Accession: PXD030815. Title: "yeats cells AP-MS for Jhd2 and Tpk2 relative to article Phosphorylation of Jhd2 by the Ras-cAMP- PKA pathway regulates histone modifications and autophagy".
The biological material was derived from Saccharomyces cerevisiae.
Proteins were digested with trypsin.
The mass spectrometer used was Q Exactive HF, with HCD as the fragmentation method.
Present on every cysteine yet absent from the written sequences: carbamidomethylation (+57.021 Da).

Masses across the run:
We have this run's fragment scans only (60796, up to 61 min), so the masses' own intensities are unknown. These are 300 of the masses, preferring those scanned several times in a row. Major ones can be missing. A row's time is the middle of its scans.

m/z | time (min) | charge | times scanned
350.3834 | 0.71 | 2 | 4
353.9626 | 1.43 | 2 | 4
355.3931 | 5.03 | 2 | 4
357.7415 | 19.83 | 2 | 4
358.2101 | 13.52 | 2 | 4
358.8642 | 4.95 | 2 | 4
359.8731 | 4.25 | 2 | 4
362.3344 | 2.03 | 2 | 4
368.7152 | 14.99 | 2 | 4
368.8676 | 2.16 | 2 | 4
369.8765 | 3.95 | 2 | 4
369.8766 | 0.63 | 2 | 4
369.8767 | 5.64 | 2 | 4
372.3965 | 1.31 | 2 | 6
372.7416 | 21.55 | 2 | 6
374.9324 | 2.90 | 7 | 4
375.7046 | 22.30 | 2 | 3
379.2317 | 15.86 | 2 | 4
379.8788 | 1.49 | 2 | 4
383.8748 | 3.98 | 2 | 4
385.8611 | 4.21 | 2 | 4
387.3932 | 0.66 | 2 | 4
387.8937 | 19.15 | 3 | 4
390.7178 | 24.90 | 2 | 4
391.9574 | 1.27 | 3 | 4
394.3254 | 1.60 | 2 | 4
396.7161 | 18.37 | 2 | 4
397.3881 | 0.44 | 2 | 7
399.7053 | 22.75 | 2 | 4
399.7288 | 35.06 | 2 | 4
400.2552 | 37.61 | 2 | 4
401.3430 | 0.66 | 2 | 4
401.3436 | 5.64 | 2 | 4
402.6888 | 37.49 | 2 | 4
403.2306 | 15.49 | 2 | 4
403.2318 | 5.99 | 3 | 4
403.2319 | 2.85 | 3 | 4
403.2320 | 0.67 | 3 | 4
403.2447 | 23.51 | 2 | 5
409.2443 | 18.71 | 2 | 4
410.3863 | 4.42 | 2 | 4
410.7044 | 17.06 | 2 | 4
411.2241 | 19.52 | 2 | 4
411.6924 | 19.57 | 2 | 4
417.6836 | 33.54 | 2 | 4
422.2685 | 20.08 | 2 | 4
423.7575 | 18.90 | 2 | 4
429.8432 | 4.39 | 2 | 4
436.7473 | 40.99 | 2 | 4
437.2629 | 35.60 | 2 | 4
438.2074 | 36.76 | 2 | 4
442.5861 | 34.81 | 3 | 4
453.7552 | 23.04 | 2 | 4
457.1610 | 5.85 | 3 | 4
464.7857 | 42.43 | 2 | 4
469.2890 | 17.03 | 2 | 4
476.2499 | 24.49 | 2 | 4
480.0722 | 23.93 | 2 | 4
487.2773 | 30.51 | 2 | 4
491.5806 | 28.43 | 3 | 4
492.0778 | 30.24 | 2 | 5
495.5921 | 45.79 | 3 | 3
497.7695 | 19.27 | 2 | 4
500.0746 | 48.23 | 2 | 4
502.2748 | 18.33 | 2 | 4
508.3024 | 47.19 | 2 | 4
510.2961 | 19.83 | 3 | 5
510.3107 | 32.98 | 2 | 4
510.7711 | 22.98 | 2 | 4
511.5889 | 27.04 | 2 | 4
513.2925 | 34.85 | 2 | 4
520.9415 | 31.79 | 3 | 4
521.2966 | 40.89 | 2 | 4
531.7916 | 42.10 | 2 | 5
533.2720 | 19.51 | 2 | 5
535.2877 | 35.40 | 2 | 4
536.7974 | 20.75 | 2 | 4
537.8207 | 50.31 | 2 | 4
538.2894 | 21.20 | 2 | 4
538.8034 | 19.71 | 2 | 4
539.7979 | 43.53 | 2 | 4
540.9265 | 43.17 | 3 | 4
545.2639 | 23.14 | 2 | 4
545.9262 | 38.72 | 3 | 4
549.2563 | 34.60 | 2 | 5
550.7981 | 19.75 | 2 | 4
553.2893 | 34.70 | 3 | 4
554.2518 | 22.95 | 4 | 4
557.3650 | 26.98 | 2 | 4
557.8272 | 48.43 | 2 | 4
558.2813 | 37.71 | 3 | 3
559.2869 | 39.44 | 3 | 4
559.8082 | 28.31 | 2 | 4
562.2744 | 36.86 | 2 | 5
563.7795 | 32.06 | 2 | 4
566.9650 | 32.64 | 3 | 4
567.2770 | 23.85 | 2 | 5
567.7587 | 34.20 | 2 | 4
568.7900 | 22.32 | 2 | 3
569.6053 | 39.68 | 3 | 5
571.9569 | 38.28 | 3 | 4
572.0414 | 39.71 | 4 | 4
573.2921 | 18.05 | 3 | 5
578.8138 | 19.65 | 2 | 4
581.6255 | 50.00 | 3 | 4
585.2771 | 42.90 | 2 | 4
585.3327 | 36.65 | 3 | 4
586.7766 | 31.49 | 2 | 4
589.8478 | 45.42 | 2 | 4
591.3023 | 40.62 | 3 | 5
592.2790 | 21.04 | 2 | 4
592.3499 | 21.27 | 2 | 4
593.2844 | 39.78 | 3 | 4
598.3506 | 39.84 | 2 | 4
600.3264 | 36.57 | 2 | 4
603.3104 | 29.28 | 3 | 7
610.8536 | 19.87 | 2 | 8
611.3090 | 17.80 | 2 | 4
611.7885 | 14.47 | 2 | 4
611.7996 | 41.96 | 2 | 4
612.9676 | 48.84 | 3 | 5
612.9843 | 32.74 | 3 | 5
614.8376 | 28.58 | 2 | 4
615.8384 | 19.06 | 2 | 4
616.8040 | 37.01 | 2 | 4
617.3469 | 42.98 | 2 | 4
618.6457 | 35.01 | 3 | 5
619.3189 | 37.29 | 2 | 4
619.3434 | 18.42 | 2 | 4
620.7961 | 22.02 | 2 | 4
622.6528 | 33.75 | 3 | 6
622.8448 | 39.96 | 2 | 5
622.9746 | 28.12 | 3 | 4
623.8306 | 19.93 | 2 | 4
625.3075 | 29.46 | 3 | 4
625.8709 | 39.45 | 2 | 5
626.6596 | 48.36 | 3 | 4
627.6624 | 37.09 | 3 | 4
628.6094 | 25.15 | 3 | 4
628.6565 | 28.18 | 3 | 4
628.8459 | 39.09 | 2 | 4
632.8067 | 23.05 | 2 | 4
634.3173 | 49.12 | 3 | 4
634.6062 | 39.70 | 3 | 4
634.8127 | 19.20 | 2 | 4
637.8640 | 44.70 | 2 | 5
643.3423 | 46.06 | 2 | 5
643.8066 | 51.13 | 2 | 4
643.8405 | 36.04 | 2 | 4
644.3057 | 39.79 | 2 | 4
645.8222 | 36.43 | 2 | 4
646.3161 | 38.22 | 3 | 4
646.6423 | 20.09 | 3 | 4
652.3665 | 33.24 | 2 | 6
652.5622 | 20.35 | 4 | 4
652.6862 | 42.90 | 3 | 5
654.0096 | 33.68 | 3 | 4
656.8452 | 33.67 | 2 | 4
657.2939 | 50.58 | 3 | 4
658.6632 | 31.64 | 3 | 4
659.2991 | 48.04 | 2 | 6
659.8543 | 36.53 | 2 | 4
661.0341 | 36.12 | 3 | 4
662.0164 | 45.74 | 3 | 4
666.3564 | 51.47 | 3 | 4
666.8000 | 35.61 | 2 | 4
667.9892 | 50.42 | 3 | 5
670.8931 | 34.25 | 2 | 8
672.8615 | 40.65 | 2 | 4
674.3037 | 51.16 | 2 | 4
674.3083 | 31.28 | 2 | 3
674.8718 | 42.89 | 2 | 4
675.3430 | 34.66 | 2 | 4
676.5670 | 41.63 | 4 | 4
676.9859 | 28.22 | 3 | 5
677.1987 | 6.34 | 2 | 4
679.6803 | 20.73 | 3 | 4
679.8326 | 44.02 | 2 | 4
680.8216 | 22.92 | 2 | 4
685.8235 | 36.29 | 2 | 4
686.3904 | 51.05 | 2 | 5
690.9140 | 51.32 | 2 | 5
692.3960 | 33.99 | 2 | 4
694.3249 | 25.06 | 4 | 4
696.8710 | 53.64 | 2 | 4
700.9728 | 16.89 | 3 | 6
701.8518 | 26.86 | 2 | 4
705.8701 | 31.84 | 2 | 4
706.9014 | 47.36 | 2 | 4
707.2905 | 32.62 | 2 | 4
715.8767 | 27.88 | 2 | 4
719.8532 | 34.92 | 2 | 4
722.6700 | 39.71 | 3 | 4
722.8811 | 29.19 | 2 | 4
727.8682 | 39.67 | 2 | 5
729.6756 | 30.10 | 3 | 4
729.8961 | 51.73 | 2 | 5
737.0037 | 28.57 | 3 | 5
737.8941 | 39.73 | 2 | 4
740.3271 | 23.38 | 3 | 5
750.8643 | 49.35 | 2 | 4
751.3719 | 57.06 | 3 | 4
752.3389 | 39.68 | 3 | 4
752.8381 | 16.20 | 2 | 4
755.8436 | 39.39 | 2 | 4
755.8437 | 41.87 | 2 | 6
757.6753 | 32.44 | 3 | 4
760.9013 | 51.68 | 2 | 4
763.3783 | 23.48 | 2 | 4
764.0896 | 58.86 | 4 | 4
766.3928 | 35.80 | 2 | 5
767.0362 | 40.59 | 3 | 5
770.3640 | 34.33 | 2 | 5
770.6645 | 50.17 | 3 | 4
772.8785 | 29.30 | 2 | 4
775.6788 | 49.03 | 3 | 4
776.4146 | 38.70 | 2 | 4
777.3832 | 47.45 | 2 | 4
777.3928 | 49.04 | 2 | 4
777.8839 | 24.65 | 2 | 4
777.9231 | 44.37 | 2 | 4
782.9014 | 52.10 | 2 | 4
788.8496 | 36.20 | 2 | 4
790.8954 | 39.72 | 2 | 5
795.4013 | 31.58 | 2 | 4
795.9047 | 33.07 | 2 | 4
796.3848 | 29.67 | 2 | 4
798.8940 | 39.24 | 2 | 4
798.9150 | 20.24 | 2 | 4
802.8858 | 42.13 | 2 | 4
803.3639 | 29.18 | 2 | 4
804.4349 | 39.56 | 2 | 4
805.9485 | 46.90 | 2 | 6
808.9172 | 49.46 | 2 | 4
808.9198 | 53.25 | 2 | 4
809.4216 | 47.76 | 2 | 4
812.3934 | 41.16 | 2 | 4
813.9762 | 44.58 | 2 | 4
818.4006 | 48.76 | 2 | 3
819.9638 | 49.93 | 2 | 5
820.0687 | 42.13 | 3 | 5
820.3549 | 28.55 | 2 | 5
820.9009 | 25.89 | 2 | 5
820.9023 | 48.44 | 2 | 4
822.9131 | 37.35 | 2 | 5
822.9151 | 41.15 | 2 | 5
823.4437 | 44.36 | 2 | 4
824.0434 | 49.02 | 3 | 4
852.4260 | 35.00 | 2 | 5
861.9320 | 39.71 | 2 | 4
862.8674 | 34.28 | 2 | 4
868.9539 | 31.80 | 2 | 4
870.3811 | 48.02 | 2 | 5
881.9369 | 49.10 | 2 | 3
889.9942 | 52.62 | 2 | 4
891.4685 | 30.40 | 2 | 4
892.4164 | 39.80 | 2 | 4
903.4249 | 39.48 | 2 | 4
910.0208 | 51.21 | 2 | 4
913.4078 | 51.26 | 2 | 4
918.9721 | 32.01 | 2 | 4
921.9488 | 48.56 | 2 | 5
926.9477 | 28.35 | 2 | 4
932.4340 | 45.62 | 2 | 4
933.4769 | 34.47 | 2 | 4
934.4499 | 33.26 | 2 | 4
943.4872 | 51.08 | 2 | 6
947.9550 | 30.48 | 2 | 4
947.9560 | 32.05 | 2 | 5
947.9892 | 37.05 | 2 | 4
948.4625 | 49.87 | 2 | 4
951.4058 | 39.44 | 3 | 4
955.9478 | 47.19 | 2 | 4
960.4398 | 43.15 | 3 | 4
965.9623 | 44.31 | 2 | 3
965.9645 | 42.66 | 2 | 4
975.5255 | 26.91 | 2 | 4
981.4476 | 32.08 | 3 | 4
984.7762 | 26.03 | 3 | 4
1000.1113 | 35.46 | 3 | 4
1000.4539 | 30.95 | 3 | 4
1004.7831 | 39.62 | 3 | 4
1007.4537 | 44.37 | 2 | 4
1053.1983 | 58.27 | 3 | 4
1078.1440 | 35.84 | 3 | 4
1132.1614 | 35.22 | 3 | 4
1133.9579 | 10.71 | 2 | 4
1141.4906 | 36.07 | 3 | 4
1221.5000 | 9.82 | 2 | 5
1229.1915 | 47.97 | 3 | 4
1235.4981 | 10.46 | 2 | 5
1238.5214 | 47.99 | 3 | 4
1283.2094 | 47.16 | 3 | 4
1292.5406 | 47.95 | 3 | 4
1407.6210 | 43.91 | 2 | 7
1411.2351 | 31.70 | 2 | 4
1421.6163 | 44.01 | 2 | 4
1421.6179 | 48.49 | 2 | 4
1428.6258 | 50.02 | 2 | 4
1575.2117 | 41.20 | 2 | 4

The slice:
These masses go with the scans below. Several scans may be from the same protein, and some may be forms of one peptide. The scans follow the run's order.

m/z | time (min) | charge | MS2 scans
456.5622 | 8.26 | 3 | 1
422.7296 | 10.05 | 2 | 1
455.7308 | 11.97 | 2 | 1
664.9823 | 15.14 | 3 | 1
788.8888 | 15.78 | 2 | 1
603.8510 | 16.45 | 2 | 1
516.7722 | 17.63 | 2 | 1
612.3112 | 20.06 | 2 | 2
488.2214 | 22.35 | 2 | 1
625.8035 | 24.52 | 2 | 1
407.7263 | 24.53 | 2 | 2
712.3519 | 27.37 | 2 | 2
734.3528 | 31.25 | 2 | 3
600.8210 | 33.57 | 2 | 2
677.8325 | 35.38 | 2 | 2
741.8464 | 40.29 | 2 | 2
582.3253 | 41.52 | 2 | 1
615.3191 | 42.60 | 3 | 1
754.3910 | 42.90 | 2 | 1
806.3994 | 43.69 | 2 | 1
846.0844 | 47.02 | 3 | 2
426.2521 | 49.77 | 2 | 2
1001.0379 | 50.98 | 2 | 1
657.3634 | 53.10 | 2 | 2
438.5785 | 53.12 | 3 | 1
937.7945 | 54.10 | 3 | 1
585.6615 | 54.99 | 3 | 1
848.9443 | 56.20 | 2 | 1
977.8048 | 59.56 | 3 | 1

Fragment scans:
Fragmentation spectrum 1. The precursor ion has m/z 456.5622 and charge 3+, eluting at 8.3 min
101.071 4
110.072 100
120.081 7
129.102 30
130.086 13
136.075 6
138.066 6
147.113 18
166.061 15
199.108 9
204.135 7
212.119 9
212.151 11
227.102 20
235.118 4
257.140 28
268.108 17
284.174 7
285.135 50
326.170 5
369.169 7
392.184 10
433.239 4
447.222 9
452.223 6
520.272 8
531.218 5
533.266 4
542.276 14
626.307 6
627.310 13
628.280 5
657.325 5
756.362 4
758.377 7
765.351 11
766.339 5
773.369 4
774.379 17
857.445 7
Marked peaks:
101.071 imm(Q)
110.072 imm(H)
120.081 imm(F)
129.102 y1-H2O
130.086 y1-NH3
147.113 y1
199.108 int. PE-CO
204.135 y2
227.102 int. PE
235.118 int. HP
257.140 a2
285.135 b2
326.170 int. PEV
433.239 y4
520.272 y5
533.266 y10-H2O 2+
542.276 y10 2+
657.325 y6
758.377 y7
857.445 y8
Leading candidate: FHPEVTHSTQGK, probability 0.99

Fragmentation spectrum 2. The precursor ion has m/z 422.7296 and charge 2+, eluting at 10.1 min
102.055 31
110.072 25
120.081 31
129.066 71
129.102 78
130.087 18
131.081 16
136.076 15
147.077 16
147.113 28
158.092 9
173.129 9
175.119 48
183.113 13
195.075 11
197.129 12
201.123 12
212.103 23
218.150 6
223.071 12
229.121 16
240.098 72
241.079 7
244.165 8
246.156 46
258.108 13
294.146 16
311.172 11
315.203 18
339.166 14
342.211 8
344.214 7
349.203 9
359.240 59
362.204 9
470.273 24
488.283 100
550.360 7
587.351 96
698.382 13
Marked peaks:
102.055 a1
158.092 y1-NH3
175.119 y1
201.123 int. VE-CO
229.121 int. VE
240.098 b2-H2O
241.079 b2-NH3
246.156 y2
258.108 b2
339.166 b3-H2O
342.211 y3-NH3
349.203 y6-H2O 2+
359.240 y3
470.273 y4-H2O
488.283 y4
587.351 y5
698.382 y6-NH3
Leading candidate: EQVEIAR, probability 0.90

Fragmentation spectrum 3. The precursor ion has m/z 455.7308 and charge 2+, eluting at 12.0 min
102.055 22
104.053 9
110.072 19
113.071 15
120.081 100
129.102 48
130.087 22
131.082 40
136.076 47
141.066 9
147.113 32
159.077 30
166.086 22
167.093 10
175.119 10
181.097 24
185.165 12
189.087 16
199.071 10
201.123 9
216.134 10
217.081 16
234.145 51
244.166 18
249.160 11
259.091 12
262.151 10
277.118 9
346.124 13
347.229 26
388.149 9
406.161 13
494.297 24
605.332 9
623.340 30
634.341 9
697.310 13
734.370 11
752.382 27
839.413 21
Marked peaks:
102.055 imm(E)
120.081 imm(F)
129.102 y1-H2O
130.087 y1-NH3
131.082 a2
141.066 b2-H2O
147.113 y1
159.077 b2
189.087 int. SE-CO
199.071 int. SE-H2O
201.123 int. LS
216.134 y2-H2O
217.081 int. SE
234.145 y2
259.091 int. EE
277.118 int. EF
346.124 int. SEE
347.229 y3
388.149 int. EEF-H2O
406.161 int. EEF
494.297 y4
605.332 y5-H2O
623.340 y5
734.370 y6-H2O
752.382 y6
839.413 y7
Leading candidate: ASEEFLSK, probability 0.99

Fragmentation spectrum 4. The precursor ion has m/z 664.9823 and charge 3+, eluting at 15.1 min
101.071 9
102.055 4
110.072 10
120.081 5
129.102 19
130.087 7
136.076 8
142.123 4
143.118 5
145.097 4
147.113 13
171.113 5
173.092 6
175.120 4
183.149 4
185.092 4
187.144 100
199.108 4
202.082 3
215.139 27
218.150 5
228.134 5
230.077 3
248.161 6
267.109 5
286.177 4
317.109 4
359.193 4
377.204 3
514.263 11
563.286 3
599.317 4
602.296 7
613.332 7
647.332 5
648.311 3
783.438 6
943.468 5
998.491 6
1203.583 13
Marked peaks:
102.055 imm(E)
110.072 imm(H)
129.102 y1-H2O
130.087 y1-NH3
136.076 imm(Y)
143.118 int. GI-CO
145.097 int. AT-CO
147.113 y1
171.113 int. GI
173.092 int. AT
185.092 int. SP
187.144 a2
202.082 int. NS
215.139 b2
230.077 int. DN
248.161 y2
267.109 int. HE
286.177 b3
317.109 int. SDN
359.193 y3-H2O
377.204 y3
514.263 y4
602.296 y10 2+
613.332 y5
783.438 y7
943.468 y8
1203.583 y10
Leading candidate: TIATSDNSPYCGIVHETK, probability 0.99

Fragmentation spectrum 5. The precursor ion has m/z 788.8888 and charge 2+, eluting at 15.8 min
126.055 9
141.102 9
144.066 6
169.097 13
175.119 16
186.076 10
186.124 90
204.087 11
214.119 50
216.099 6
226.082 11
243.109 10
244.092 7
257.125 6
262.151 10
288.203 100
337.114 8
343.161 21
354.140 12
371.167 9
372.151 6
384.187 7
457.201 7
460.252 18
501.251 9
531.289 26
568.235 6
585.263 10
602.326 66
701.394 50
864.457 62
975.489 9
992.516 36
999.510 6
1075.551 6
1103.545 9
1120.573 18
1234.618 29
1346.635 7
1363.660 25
Marked peaks:
175.119 y1
186.124 a2
214.119 b2
216.099 int. EN-CO
226.082 int. EN-H2O
243.109 int. NQ
244.092 int. EN
257.125 int. QQ
288.203 y2
343.161 b3
354.140 int. ENQ-H2O
371.167 int. NQQ
372.151 int. ENQ
457.201 b4
460.252 y4
531.289 y5
568.235 b5-NH3
585.263 b5
602.326 y6
701.394 y7
864.457 y8
975.489 y9-NH3
992.516 y9
1103.545 y10-NH3
1120.573 y10
1234.618 y11
1346.635 y12-NH3
1363.660 y12
Leading candidate: NVENQQYVAAGDLR, probability 0.99

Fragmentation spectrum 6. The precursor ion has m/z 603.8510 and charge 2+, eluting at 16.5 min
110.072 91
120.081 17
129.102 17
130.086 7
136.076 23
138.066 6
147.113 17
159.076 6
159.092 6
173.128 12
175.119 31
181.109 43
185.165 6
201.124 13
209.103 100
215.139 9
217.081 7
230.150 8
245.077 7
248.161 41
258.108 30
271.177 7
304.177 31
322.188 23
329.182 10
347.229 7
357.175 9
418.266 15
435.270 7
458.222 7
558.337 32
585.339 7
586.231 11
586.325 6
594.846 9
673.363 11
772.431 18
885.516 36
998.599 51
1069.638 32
Marked peaks:
110.072 imm(H)
175.119 y1
181.109 a2
209.103 b2
271.177 y2-NH3
304.177 b3-H2O
322.188 b3
435.270 b4
558.337 y5
594.846 prec-H2O 2+
673.363 y6
772.431 y7
885.516 y8
998.599 y9
1069.638 y10
Leading candidate: HAILVDNGVLR, probability 0.99

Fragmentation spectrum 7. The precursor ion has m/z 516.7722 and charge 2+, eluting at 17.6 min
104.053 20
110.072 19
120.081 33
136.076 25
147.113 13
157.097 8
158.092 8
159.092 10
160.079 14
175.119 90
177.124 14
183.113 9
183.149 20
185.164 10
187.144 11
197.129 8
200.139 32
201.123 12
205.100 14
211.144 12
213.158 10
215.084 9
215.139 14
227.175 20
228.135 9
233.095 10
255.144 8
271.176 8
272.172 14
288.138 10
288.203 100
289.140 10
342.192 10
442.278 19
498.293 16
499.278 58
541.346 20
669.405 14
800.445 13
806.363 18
Marked peaks:
104.053 imm(M)
158.092 y1-NH3
175.119 y1
205.100 a2
215.084 b2-H2O
233.095 b2
255.144 y2-NH3
271.176 y5 2+
272.172 y2
442.278 y4
541.346 y5
669.405 y6
800.445 y7
Leading candidate: MTMQVAVPR, probability 0.99

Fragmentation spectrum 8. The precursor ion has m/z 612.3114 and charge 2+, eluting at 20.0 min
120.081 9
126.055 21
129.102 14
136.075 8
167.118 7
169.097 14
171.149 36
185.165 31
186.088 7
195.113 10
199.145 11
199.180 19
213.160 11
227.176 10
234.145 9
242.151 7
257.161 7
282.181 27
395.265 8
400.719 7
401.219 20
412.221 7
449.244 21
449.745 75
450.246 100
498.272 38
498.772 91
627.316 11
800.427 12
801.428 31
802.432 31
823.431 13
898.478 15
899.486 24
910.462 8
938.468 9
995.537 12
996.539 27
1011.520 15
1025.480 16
Marked peaks:
120.081 imm(F)
129.102 y1-H2O
171.149 a2
199.145 b2
234.145 y2
910.462 y8
1025.480 y9
Leading candidate: VVDASEEFLSK, probability 0.65

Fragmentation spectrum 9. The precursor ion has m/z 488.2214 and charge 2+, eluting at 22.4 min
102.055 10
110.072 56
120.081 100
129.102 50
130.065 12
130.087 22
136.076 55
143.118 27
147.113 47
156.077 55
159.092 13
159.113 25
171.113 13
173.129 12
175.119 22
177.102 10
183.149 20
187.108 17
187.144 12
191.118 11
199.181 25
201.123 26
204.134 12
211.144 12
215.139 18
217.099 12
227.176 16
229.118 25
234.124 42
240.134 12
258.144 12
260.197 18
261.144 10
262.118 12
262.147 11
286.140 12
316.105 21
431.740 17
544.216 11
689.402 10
Marked peaks:
110.072 imm(H)
120.081 imm(F)
156.077 y1
234.124 a2
262.118 b2
286.140 int. AVD
316.105 y2
544.216 y4
Leading candidate: NFAVDLCH, probability 0.45

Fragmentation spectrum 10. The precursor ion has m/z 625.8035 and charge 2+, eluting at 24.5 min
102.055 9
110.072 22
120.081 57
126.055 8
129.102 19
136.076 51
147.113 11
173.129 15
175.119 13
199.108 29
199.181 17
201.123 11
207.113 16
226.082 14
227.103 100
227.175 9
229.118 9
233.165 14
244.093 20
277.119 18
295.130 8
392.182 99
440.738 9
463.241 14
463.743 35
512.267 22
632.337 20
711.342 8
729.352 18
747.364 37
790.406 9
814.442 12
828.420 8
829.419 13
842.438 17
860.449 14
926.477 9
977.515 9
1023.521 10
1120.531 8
Marked peaks:
102.055 a1
120.081 imm(F)
175.119 y1
226.082 b2-H2O
244.093 b2
632.337 y5
729.352 y6-H2O
747.364 y6
842.438 y7-H2O
860.449 y7
Leading candidate: ENFIDTEINR, probability 0.99

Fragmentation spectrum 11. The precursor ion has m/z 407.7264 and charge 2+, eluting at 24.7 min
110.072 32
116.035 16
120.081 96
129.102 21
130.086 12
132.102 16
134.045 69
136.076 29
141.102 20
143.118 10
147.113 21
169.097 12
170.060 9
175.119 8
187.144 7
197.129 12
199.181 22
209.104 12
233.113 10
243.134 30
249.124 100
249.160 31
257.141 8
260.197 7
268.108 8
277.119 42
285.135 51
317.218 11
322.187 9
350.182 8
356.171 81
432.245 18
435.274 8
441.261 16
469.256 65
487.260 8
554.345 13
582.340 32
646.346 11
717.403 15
Marked peaks:
110.072 imm(H)
116.035 y1-H2O
120.081 imm(F)
134.045 y1
209.104 int. HA
233.113 y2
257.141 a2
285.135 b2
322.187 int. HAI
356.171 b3
435.274 int. HAIL
441.261 a4
469.256 b4
554.345 a5
582.340 b5
Leading candidate: FHAILVD, probability 0.98

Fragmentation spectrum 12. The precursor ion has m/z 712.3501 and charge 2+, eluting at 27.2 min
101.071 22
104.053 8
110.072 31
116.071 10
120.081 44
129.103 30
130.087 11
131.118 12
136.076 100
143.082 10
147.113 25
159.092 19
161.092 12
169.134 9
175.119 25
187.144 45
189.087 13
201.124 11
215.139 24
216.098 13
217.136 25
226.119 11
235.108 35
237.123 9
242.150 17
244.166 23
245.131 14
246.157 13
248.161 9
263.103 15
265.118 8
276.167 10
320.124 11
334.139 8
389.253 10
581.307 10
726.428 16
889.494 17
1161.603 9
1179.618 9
Marked peaks:
101.071 imm(Q)
110.072 imm(H)
120.081 imm(F)
136.076 imm(Y)
175.119 y1
187.144 int. IT-CO
215.139 int. IT
216.098 int. SQ
235.108 a2
263.103 b2
276.167 y2
320.124 b3
389.253 y3
581.307 y10 2+
726.428 y6
889.494 y7
1161.603 y10
Leading candidate: DFGSQYSHLITR, probability 0.99

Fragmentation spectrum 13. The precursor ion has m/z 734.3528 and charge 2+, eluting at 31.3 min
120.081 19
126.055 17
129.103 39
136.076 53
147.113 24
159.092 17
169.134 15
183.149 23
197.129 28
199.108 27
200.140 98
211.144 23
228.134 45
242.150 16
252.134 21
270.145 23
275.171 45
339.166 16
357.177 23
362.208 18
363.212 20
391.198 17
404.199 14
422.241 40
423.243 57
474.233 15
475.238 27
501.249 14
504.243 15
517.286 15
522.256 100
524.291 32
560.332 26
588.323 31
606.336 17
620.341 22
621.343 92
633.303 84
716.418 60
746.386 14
Marked peaks:
129.103 y1-H2O
136.076 imm(Y)
147.113 y1
200.140 a2
228.134 b2
275.171 y2
391.198 b3
633.303 y5
746.386 y6
Leading candidate: NIYAEMLPCTQK, probability 0.99

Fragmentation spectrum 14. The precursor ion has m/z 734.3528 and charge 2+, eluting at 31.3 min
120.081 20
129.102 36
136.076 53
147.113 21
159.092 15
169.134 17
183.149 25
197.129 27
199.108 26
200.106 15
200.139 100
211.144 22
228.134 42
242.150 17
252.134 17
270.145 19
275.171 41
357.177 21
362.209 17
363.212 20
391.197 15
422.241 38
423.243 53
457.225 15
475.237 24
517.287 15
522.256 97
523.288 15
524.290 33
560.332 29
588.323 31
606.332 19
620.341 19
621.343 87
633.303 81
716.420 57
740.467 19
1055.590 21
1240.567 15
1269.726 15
The same precursor as scan 13 and at about the same time. Shared peaks include that scan's b2, b3, y1, y2 and y5.
Marked peaks:
129.102 y1-H2O
136.076 imm(Y)
147.113 y1
200.139 a2
228.134 b2
275.171 y2
391.197 b3
633.303 y5
1240.567 y10
Leading candidate: NIYAEMLPCTQK, probability 0.75

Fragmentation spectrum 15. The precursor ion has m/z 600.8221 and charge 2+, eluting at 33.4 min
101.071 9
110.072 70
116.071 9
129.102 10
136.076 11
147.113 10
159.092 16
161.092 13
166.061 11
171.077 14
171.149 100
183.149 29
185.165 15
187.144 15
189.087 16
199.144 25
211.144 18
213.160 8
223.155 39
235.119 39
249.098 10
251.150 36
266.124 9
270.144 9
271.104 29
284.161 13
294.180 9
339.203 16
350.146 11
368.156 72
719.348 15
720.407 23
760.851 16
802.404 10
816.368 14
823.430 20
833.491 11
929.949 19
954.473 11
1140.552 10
Marked peaks:
110.072 imm(H)
223.155 a2
251.150 b2
271.104 y2
350.146 y3-H2O
368.156 y3
720.407 b7
833.491 b8
Leading candidate: HLGELLGIPHD, probability 0.65

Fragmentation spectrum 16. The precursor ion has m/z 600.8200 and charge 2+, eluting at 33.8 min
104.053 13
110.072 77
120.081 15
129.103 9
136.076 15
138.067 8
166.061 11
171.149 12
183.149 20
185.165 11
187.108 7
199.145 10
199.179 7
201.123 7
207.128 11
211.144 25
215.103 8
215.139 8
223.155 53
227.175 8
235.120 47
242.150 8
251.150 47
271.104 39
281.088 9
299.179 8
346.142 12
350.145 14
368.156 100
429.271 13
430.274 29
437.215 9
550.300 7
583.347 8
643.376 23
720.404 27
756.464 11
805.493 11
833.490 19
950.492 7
Marked peaks:
110.072 imm(H)
183.149 int. IP-CO
199.179 int. LL-CO
211.144 int. IP
223.155 a2
227.175 int. LL
235.120 int. PH
251.150 b2
271.104 y2
350.145 y3-H2O
368.156 y3
437.215 b4
550.300 b5
720.404 b7
805.493 a8
833.490 b8
950.492 y9
Leading candidate: HLGELLGIPHD, probability 0.99

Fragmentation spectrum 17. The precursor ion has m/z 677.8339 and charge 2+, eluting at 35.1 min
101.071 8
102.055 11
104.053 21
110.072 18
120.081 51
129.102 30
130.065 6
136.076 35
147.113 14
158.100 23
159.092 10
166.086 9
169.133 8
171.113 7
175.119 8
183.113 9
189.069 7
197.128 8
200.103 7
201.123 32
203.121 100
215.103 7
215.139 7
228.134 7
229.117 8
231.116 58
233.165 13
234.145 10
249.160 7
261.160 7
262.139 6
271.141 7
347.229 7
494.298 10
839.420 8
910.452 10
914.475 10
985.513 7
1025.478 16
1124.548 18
Against scan 3, the neutral mass is about 444.21 Da heavier. Recurring here: scan 3's y1, y2, y3, y4 and y7.
Marked peaks:
102.055 imm(E)
104.053 imm(M)
120.081 imm(F)
129.102 y1-H2O
147.113 y1
183.113 int. LS-H2O
201.123 int. LS
203.121 a2
215.103 int. VD
231.116 b2
233.165 int. FL-CO
234.145 y2
261.160 int. FL
347.229 y3
494.298 y4
839.420 y7
910.452 y8
1025.478 y9
1124.548 y10
Leading candidate: MVVDASEEFLSK, probability 0.99

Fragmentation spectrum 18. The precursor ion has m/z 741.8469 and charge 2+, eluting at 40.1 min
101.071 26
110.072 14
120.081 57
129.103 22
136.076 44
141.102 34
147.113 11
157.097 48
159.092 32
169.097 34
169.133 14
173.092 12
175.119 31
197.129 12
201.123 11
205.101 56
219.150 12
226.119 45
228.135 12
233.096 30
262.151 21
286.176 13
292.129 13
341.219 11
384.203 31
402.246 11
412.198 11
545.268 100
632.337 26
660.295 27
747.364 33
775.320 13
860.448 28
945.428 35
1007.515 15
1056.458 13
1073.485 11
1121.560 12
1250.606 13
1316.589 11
Against scan 10, this peptide measures about 232.09 Da heavier. Recurring here: scan 10's y1, y5, y6 and y7.
Marked peaks:
120.081 imm(F)
175.119 y1
205.101 a2
233.096 b2
402.246 y3
632.337 y5
747.364 y6
860.448 y7
1007.515 y8
1121.560 y9
1250.606 y10
Leading candidate: TMENFIDTEINR, probability 0.99

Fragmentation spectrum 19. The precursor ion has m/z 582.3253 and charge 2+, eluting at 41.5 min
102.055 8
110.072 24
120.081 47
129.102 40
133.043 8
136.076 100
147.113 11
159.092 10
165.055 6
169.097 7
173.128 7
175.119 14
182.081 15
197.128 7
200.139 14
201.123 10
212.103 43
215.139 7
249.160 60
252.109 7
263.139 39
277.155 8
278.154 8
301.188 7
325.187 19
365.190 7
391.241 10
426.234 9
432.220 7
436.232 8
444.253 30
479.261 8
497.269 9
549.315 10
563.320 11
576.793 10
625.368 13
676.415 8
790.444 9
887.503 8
Marked peaks:
120.081 imm(F)
136.076 imm(Y)
197.128 int. LT-H2O
200.139 int. AK
212.103 int. PN
215.139 int. LT
249.160 a2
263.139 y2
277.155 b2
301.188 int. TAK
325.187 int. IPN
391.241 y3
426.234 int. PNLT
444.253 y8 2+
497.269 int. PNLTA
563.320 y5
625.368 int. PNLTAK
676.415 y6
790.444 y7
887.503 y8
Leading candidate: YIPNLTAKPF, probability 0.99

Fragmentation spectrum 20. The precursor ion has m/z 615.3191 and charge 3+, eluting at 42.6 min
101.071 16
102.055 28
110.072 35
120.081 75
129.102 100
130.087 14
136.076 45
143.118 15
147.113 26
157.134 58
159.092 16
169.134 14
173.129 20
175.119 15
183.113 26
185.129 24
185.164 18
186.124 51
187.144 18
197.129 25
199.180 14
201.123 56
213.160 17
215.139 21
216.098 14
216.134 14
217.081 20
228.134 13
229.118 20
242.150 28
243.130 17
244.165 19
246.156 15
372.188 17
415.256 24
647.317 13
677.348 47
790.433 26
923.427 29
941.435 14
Marked peaks:
102.055 a1
110.072 imm(H)
120.081 imm(F)
129.102 y1-H2O
130.087 y1-NH3
147.113 y1
201.123 a2
229.118 b2
647.317 b6-H2O
677.348 y6
790.433 y7
923.427 b8-H2O
941.435 b8
Leading candidate: EVEGHLFEIIDEASKK, probability 0.90

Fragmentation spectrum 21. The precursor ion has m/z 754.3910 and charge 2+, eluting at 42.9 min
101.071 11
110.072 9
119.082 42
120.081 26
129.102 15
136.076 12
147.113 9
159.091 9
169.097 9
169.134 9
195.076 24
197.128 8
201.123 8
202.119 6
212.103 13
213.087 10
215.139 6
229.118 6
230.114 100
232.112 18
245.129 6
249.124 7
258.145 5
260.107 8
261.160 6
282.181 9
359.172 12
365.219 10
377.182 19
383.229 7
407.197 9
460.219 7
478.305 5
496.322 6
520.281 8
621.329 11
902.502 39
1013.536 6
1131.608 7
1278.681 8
Marked peaks:
101.071 imm(Q)
120.081 imm(F)
129.102 y1-H2O
147.113 y1
169.097 int. PA
197.128 int. LT-H2O
202.119 a2
212.103 b2-H2O
213.087 b2-NH3
215.139 int. LT
230.114 b2
249.124 int. FT
258.145 y2-H2O
282.181 int. PAL
359.172 b3-H2O
377.182 b3
383.229 int. PALT
407.197 y3
460.219 b4-H2O
520.281 y4
621.329 y5
902.502 y8
1013.536 y9-NH3
1131.608 y10
1278.681 y11
Leading candidate: TQFTQPALTLMEK, probability 0.90

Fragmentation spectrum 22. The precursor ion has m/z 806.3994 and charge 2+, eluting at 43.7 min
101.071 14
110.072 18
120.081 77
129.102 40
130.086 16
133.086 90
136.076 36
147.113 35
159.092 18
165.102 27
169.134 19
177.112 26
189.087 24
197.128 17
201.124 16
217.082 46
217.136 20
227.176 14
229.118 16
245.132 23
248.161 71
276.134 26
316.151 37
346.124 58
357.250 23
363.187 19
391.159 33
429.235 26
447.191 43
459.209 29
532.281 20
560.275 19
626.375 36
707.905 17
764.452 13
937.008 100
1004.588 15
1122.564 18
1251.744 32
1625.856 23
Marked peaks:
101.071 imm(Q)
120.081 imm(F)
129.102 y1-H2O
130.086 y1-NH3
136.076 imm(Y)
147.113 y1
276.134 b2
357.250 y3
391.159 b3
1122.564 y10
Leading candidate: FQDVYDLTGSEPIK, probability 0.65

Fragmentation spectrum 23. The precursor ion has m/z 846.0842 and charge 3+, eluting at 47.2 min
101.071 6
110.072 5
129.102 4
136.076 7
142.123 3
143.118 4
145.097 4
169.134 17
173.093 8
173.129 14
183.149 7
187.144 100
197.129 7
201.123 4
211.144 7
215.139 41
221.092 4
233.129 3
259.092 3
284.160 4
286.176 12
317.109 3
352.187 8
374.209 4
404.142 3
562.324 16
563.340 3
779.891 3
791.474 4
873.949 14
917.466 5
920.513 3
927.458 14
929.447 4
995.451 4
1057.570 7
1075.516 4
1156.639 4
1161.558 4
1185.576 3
Against scan 4, the neutral mass is about 543.31 Da heavier. Recurring here: scan 4's b2 and b3. Moved by the same mass, divided by the ion's charge: scan 4's y2 to 791.474 (y7 here), y3 to 920.513 (y8 here), y4 to 1057.570 (y9 here), y5 to 1156.639 (y10 here), y10 2+ to 873.949 (y15 2+ here).
Marked peaks:
110.072 imm(H)
136.076 imm(Y)
145.097 int. AT-CO
173.093 int. AT
183.149 int. PI-CO
187.144 a2
197.129 b2-H2O
211.144 int. PI
215.139 b2
221.092 int. YG
286.176 b3
317.109 int. SDN
352.187 y3
374.209 int. PIY
404.142 int. SDNS
562.324 y5
791.474 y7
873.949 y15 2+
917.466 y16 2+
920.513 y8
1057.570 y9
1075.516 y19 2+
1156.639 y10
1161.558 y21 2+
Leading candidate: TIATSDNSPYCGIVHETKPIYGI, probability 0.99

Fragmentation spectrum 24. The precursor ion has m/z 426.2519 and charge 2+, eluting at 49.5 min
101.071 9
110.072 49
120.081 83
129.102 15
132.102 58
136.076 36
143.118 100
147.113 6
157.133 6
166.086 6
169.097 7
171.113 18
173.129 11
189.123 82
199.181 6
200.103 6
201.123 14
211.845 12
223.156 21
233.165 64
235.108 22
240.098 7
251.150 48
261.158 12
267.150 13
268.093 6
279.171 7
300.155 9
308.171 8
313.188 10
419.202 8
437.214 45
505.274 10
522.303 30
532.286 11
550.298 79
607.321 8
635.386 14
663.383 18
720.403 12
Against scan 16, the neutral mass is about 349.14 Da lighter. The peaks in common include scan 16's b2, b4, b5 and b7.
Marked peaks:
110.072 imm(H)
132.102 y1
171.113 y2-H2O
189.123 y2
223.156 a2
251.150 b2
300.155 int. LGE
308.171 b3
419.202 b4-H2O
437.214 b4
522.303 a5
532.286 b5-H2O
550.298 b5
635.386 a6
663.383 b6
720.403 b7
Leading candidate: HLGELLGI, probability 0.99

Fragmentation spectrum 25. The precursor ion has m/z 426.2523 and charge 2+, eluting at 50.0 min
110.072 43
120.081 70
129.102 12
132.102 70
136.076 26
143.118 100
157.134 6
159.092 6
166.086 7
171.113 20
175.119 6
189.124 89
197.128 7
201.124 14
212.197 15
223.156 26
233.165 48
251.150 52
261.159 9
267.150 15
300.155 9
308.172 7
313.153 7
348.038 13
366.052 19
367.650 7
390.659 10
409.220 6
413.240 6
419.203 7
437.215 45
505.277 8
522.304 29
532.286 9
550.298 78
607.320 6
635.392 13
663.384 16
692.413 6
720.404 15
Same precursor as scan 24 and at about the same time. Shared peaks include scan 24's b2, b3, b4, b5, b6, b7, y1 and y2.
Marked peaks:
110.072 imm(H)
132.102 y1
171.113 y2-H2O
189.124 y2
223.156 a2
251.150 b2
300.155 int. LGE
308.172 b3
409.220 a4
413.240 int. LGEL
419.203 b4-H2O
437.215 b4
522.304 a5
532.286 b5-H2O
550.298 b5
635.392 a6
663.384 b6
692.413 a7
720.404 b7
Leading candidate: HLGELLGI, probability 0.99

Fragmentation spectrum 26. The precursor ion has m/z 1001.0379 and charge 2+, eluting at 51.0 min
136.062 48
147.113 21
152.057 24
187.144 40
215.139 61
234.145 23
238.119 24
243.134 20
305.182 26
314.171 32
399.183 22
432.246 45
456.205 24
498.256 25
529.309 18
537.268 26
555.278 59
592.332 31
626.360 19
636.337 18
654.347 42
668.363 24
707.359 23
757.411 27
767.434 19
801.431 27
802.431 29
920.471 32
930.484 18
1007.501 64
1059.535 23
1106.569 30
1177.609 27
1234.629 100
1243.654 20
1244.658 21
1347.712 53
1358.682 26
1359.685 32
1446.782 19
Marked peaks:
147.113 y1
234.145 y2
305.182 y3
498.256 int. PTAEV
537.268 b6-H2O
555.278 b6
592.332 y6
636.337 b7-H2O
654.347 b7
707.359 y7
767.434 b8
920.471 y10
1007.501 y11
1106.569 y12
1177.609 y13
1234.629 y14
1347.712 y15
1446.782 y16
Leading candidate: VGPTAEVIGAVSGGVDSTVASK, probability 0.90

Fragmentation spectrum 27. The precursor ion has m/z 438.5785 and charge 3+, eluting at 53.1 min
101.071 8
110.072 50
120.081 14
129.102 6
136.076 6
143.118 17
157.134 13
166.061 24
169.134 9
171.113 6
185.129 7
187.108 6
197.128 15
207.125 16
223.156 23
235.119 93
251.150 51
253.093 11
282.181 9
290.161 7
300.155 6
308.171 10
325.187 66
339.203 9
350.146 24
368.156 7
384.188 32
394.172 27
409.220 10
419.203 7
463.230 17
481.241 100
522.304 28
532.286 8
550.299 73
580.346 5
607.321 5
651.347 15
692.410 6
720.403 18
Compared with scan 16, the neutral mass is about 113.09 Da heavier. Shared peaks include scan 16's b2, b5 and b7. Moved by the same mass: that scan's y2 to 384.188 (y3 here), y3 to 481.241 (y4 here).
Marked peaks:
110.072 imm(H)
143.118 int. LG-CO
171.113 int. LG
207.125 int. PH-CO
223.156 a2
235.119 int. PH
251.150 b2
253.093 int. HD
290.161 b3-H2O
300.155 int. LGE
308.171 b3
350.146 int. PHD
384.188 y3
419.203 b4-H2O
463.230 y4-H2O
481.241 y4
522.304 a5
550.299 b5
651.347 y6
692.410 a7
720.403 b7
Leading candidate: HLGELLGIPHDL, probability 0.99

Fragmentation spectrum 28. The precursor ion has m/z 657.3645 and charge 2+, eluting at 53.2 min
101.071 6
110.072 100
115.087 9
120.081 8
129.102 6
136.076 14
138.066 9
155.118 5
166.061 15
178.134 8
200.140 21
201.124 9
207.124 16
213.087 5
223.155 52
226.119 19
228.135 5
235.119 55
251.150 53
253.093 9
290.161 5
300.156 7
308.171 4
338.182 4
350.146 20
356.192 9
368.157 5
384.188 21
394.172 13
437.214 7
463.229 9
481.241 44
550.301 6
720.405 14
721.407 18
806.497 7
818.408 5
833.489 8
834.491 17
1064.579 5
The same neutral mass as scan 27, at another charge and at about the same time. Recurring here: scan 27's b2, b3, b5, b7, y3 and y4.
Marked peaks:
110.072 imm(H)
207.124 int. PH-CO
223.155 a2
235.119 int. PH
251.150 b2
253.093 int. HD
290.161 b3-H2O
300.156 int. LGE
308.171 b3
350.146 int. PHD
384.188 y3
437.214 b4
463.229 y4-H2O
481.241 y4
550.301 b5
720.405 b7
833.489 b8
Leading candidate: HLGELLGIPHDL, probability 0.99

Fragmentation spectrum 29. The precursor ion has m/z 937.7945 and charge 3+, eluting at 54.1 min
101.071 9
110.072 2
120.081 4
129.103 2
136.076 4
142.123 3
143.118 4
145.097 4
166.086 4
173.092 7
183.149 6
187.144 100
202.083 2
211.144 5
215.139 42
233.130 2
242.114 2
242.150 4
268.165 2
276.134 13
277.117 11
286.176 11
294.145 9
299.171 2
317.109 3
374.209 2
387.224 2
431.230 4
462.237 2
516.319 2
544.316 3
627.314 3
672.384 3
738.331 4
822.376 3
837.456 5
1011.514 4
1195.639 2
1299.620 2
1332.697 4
Against scan 23, this peptide measures about 275.13 Da heavier. The peaks in common include that scan's b2 and b3. Shifted by that mass, divided by the ion's charge: scan 23's y3 to 627.314 (y5 here), y5 to 837.456 (y7 here), y8 to 1195.639 (y10 here), y9 to 1332.697 (y11 here), y15 2+ to 1011.514 (y17 2+ here).
Marked peaks:
101.071 imm(Q)
110.072 imm(H)
120.081 imm(F)
136.076 imm(Y)
145.097 int. AT-CO
166.086 y1
173.092 int. AT
183.149 int. PI-CO
187.144 a2
202.083 int. NS
211.144 int. PI
215.139 b2
242.150 int. IQ
268.165 b3-H2O
276.134 y2-H2O
277.117 y2-NH3
286.176 b3
294.145 y2
299.171 int. GIQ
317.109 int. SDN
374.209 int. PIY
387.224 b4
431.230 int. PIYG
462.237 int. YGIQ
544.316 int. PIYGI
627.314 y5
837.456 y7
1011.514 y17 2+
1195.639 y10
1332.697 y11
Leading candidate: TIATSDNSPYCGIVHETKPIYGIQF, probability 0.90

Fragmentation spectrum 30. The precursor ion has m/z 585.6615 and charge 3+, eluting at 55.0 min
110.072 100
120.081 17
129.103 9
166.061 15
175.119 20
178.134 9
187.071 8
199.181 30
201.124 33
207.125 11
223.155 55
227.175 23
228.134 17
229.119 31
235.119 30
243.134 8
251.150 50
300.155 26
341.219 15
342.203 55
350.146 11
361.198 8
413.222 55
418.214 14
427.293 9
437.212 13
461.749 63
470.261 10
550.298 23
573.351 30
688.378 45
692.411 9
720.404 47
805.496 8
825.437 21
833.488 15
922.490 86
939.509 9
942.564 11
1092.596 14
Compared with scan 28, the neutral mass is about 441.25 Da heavier. The peaks in common include scan 28's b2, b4, b5, b7 and b8. Moved by the same mass: that scan's y3 to 825.437 (y6 here), y4 to 922.490 (y7 here).
Marked peaks:
110.072 imm(H)
175.119 y1
187.071 int. GE
199.181 int. LL-CO
201.124 int. DL-CO
207.125 int. PH-CO
223.155 a2
227.175 int. LL
229.119 int. DL
235.119 int. PH
243.134 int. EL
251.150 b2
300.155 int. LGE
350.146 int. PHD
361.198 y2
413.222 y6 2+
437.212 b4
461.749 y7 2+
550.298 b5
573.351 y4
688.378 y5
692.411 a7
720.404 b7
805.496 a8
825.437 y6
833.488 b8
922.490 y7
1092.596 y9
Leading candidate: HLGELLGIPHDLVWR, probability 0.99

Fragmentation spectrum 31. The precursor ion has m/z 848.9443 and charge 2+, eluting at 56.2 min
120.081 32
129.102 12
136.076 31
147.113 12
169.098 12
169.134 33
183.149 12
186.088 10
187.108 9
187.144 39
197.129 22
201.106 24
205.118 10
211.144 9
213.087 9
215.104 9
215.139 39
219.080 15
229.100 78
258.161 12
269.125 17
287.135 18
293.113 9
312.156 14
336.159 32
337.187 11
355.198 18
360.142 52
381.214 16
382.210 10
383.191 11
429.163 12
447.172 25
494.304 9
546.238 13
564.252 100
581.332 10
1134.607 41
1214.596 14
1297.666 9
Marked peaks:
120.081 imm(F)
129.102 y1-H2O
136.076 imm(Y)
147.113 y1
186.088 b2
269.125 b3-H2O
287.135 b3
312.156 int. PDV
381.214 y3
382.210 b4-H2O
383.191 b4-NH3
581.332 y5
1134.607 y10
1297.666 y11
Leading candidate: QGTLYPDVIESISFK, probability 0.99

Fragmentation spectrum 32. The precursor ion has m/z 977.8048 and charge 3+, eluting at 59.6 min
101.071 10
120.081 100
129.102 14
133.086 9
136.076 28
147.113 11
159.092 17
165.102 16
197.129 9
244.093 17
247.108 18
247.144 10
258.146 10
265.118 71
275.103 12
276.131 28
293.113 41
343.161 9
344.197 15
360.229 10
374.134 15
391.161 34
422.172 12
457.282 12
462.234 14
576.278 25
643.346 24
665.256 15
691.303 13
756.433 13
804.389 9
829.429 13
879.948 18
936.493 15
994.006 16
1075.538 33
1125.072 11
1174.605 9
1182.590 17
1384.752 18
Marked peaks:
101.071 imm(Q)
120.081 imm(F)
129.102 y1-H2O
136.076 imm(Y)
147.113 y1
159.092 imm(W)
244.093 int. QD
258.146 y2-H2O
265.118 a2
275.103 b2-H2O
293.113 b2
343.161 int. QDV
391.161 int. FQD
422.172 b3-H2O
462.234 y3
576.278 y4
665.256 b5-H2O
691.303 y5
804.389 y6
829.429 y14 2+
879.948 y15 2+
936.493 y16 2+
994.006 y17 2+
1075.538 y18 2+
1125.072 y19 2+
1174.605 y9
1182.590 y20 2+
1384.752 y11
Leading candidate: EYFQDVYDLTGSEPIKEIIDNWEK, probability 0.99

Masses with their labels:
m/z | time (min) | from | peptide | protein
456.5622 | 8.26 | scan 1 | FHPEVTHSTQGK | GUA1
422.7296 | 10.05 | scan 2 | EQVEIAR | GUA1
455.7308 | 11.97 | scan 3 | ASEEFLSK | GUA1
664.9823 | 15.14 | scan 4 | TIATSDNSPYCGIVHETK | GUA1
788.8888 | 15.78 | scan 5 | NVENQQYVAAGDLR | FAS1
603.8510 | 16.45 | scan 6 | HAILVDNGVLR | GUA1
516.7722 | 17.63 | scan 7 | MTMQVAVPR | FAS1
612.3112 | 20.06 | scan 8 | VVDASEEFLSK (uncertain) | GUA1, if the peptide is right
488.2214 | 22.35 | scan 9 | NFAVDLCH (only a guess) | GUA1, if the peptide is right
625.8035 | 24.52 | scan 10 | ENFIDTEINR | GUA1
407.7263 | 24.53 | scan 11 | FHAILVD | GUA1
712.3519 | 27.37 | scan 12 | DFGSQYSHLITR | GUA1
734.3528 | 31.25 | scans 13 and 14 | NIYAEMLPCTQK | GUA1
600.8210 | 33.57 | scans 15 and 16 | HLGELLGIPHD | GUA1
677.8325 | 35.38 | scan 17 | MVVDASEEFLSK | GUA1
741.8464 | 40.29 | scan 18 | TMENFIDTEINR | GUA1
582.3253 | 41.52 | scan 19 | YIPNLTAKPF | FAS1
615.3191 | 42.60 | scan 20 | EVEGHLFEIIDEASKK | FAS1
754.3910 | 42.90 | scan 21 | TQFTQPALTLMEK | FAS1
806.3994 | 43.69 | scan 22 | FQDVYDLTGSEPIK (uncertain) | FAS1, if the peptide is right
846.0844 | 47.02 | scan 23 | TIATSDNSPYCGIVHETKPIYGI | GUA1
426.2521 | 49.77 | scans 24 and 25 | HLGELLGI | GUA1
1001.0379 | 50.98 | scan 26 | VGPTAEVIGAVSGGVDSTVASK | GUA1
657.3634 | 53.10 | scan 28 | HLGELLGIPHDL | GUA1
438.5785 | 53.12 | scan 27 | HLGELLGIPHDL | GUA1
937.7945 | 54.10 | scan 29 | TIATSDNSPYCGIVHETKPIYGIQF | GUA1
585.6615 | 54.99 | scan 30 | HLGELLGIPHDLVWR | GUA1
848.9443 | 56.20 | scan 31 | QGTLYPDVIESISFK | GUA1
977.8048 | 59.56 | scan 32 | EYFQDVYDLTGSEPIKEIIDNWEK | FAS1

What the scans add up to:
- Scans 1, 2, 3, 4, 6, 10, 11, 12, 13, 16, 17, 18, 23, 24, 25, 26, 27, 28, 29, 30 and 31: 19 peptides of GMP synthase [glutamine-hydrolyzing] (GUA1, P38625). These scans cover residues 18-29, 35-46, 151-186, 204-215, 220-241, 251-262, 282-293, 335-349, 386-400 and 419-425 of its 525 residues. Scans 8, 9, 14 and 15 may belong here too.
- Scans 5, 7, 19, 20, 21 and 32: 6 peptides of Fatty acid synthase subunit beta (FAS1, P07149). These scans cover residues 1774-1786, 1836-1844, 1892-1905, 1935-1950, 2010-2019 and 2024-2047 of its 2051 residues. Scan 22 may belong here too.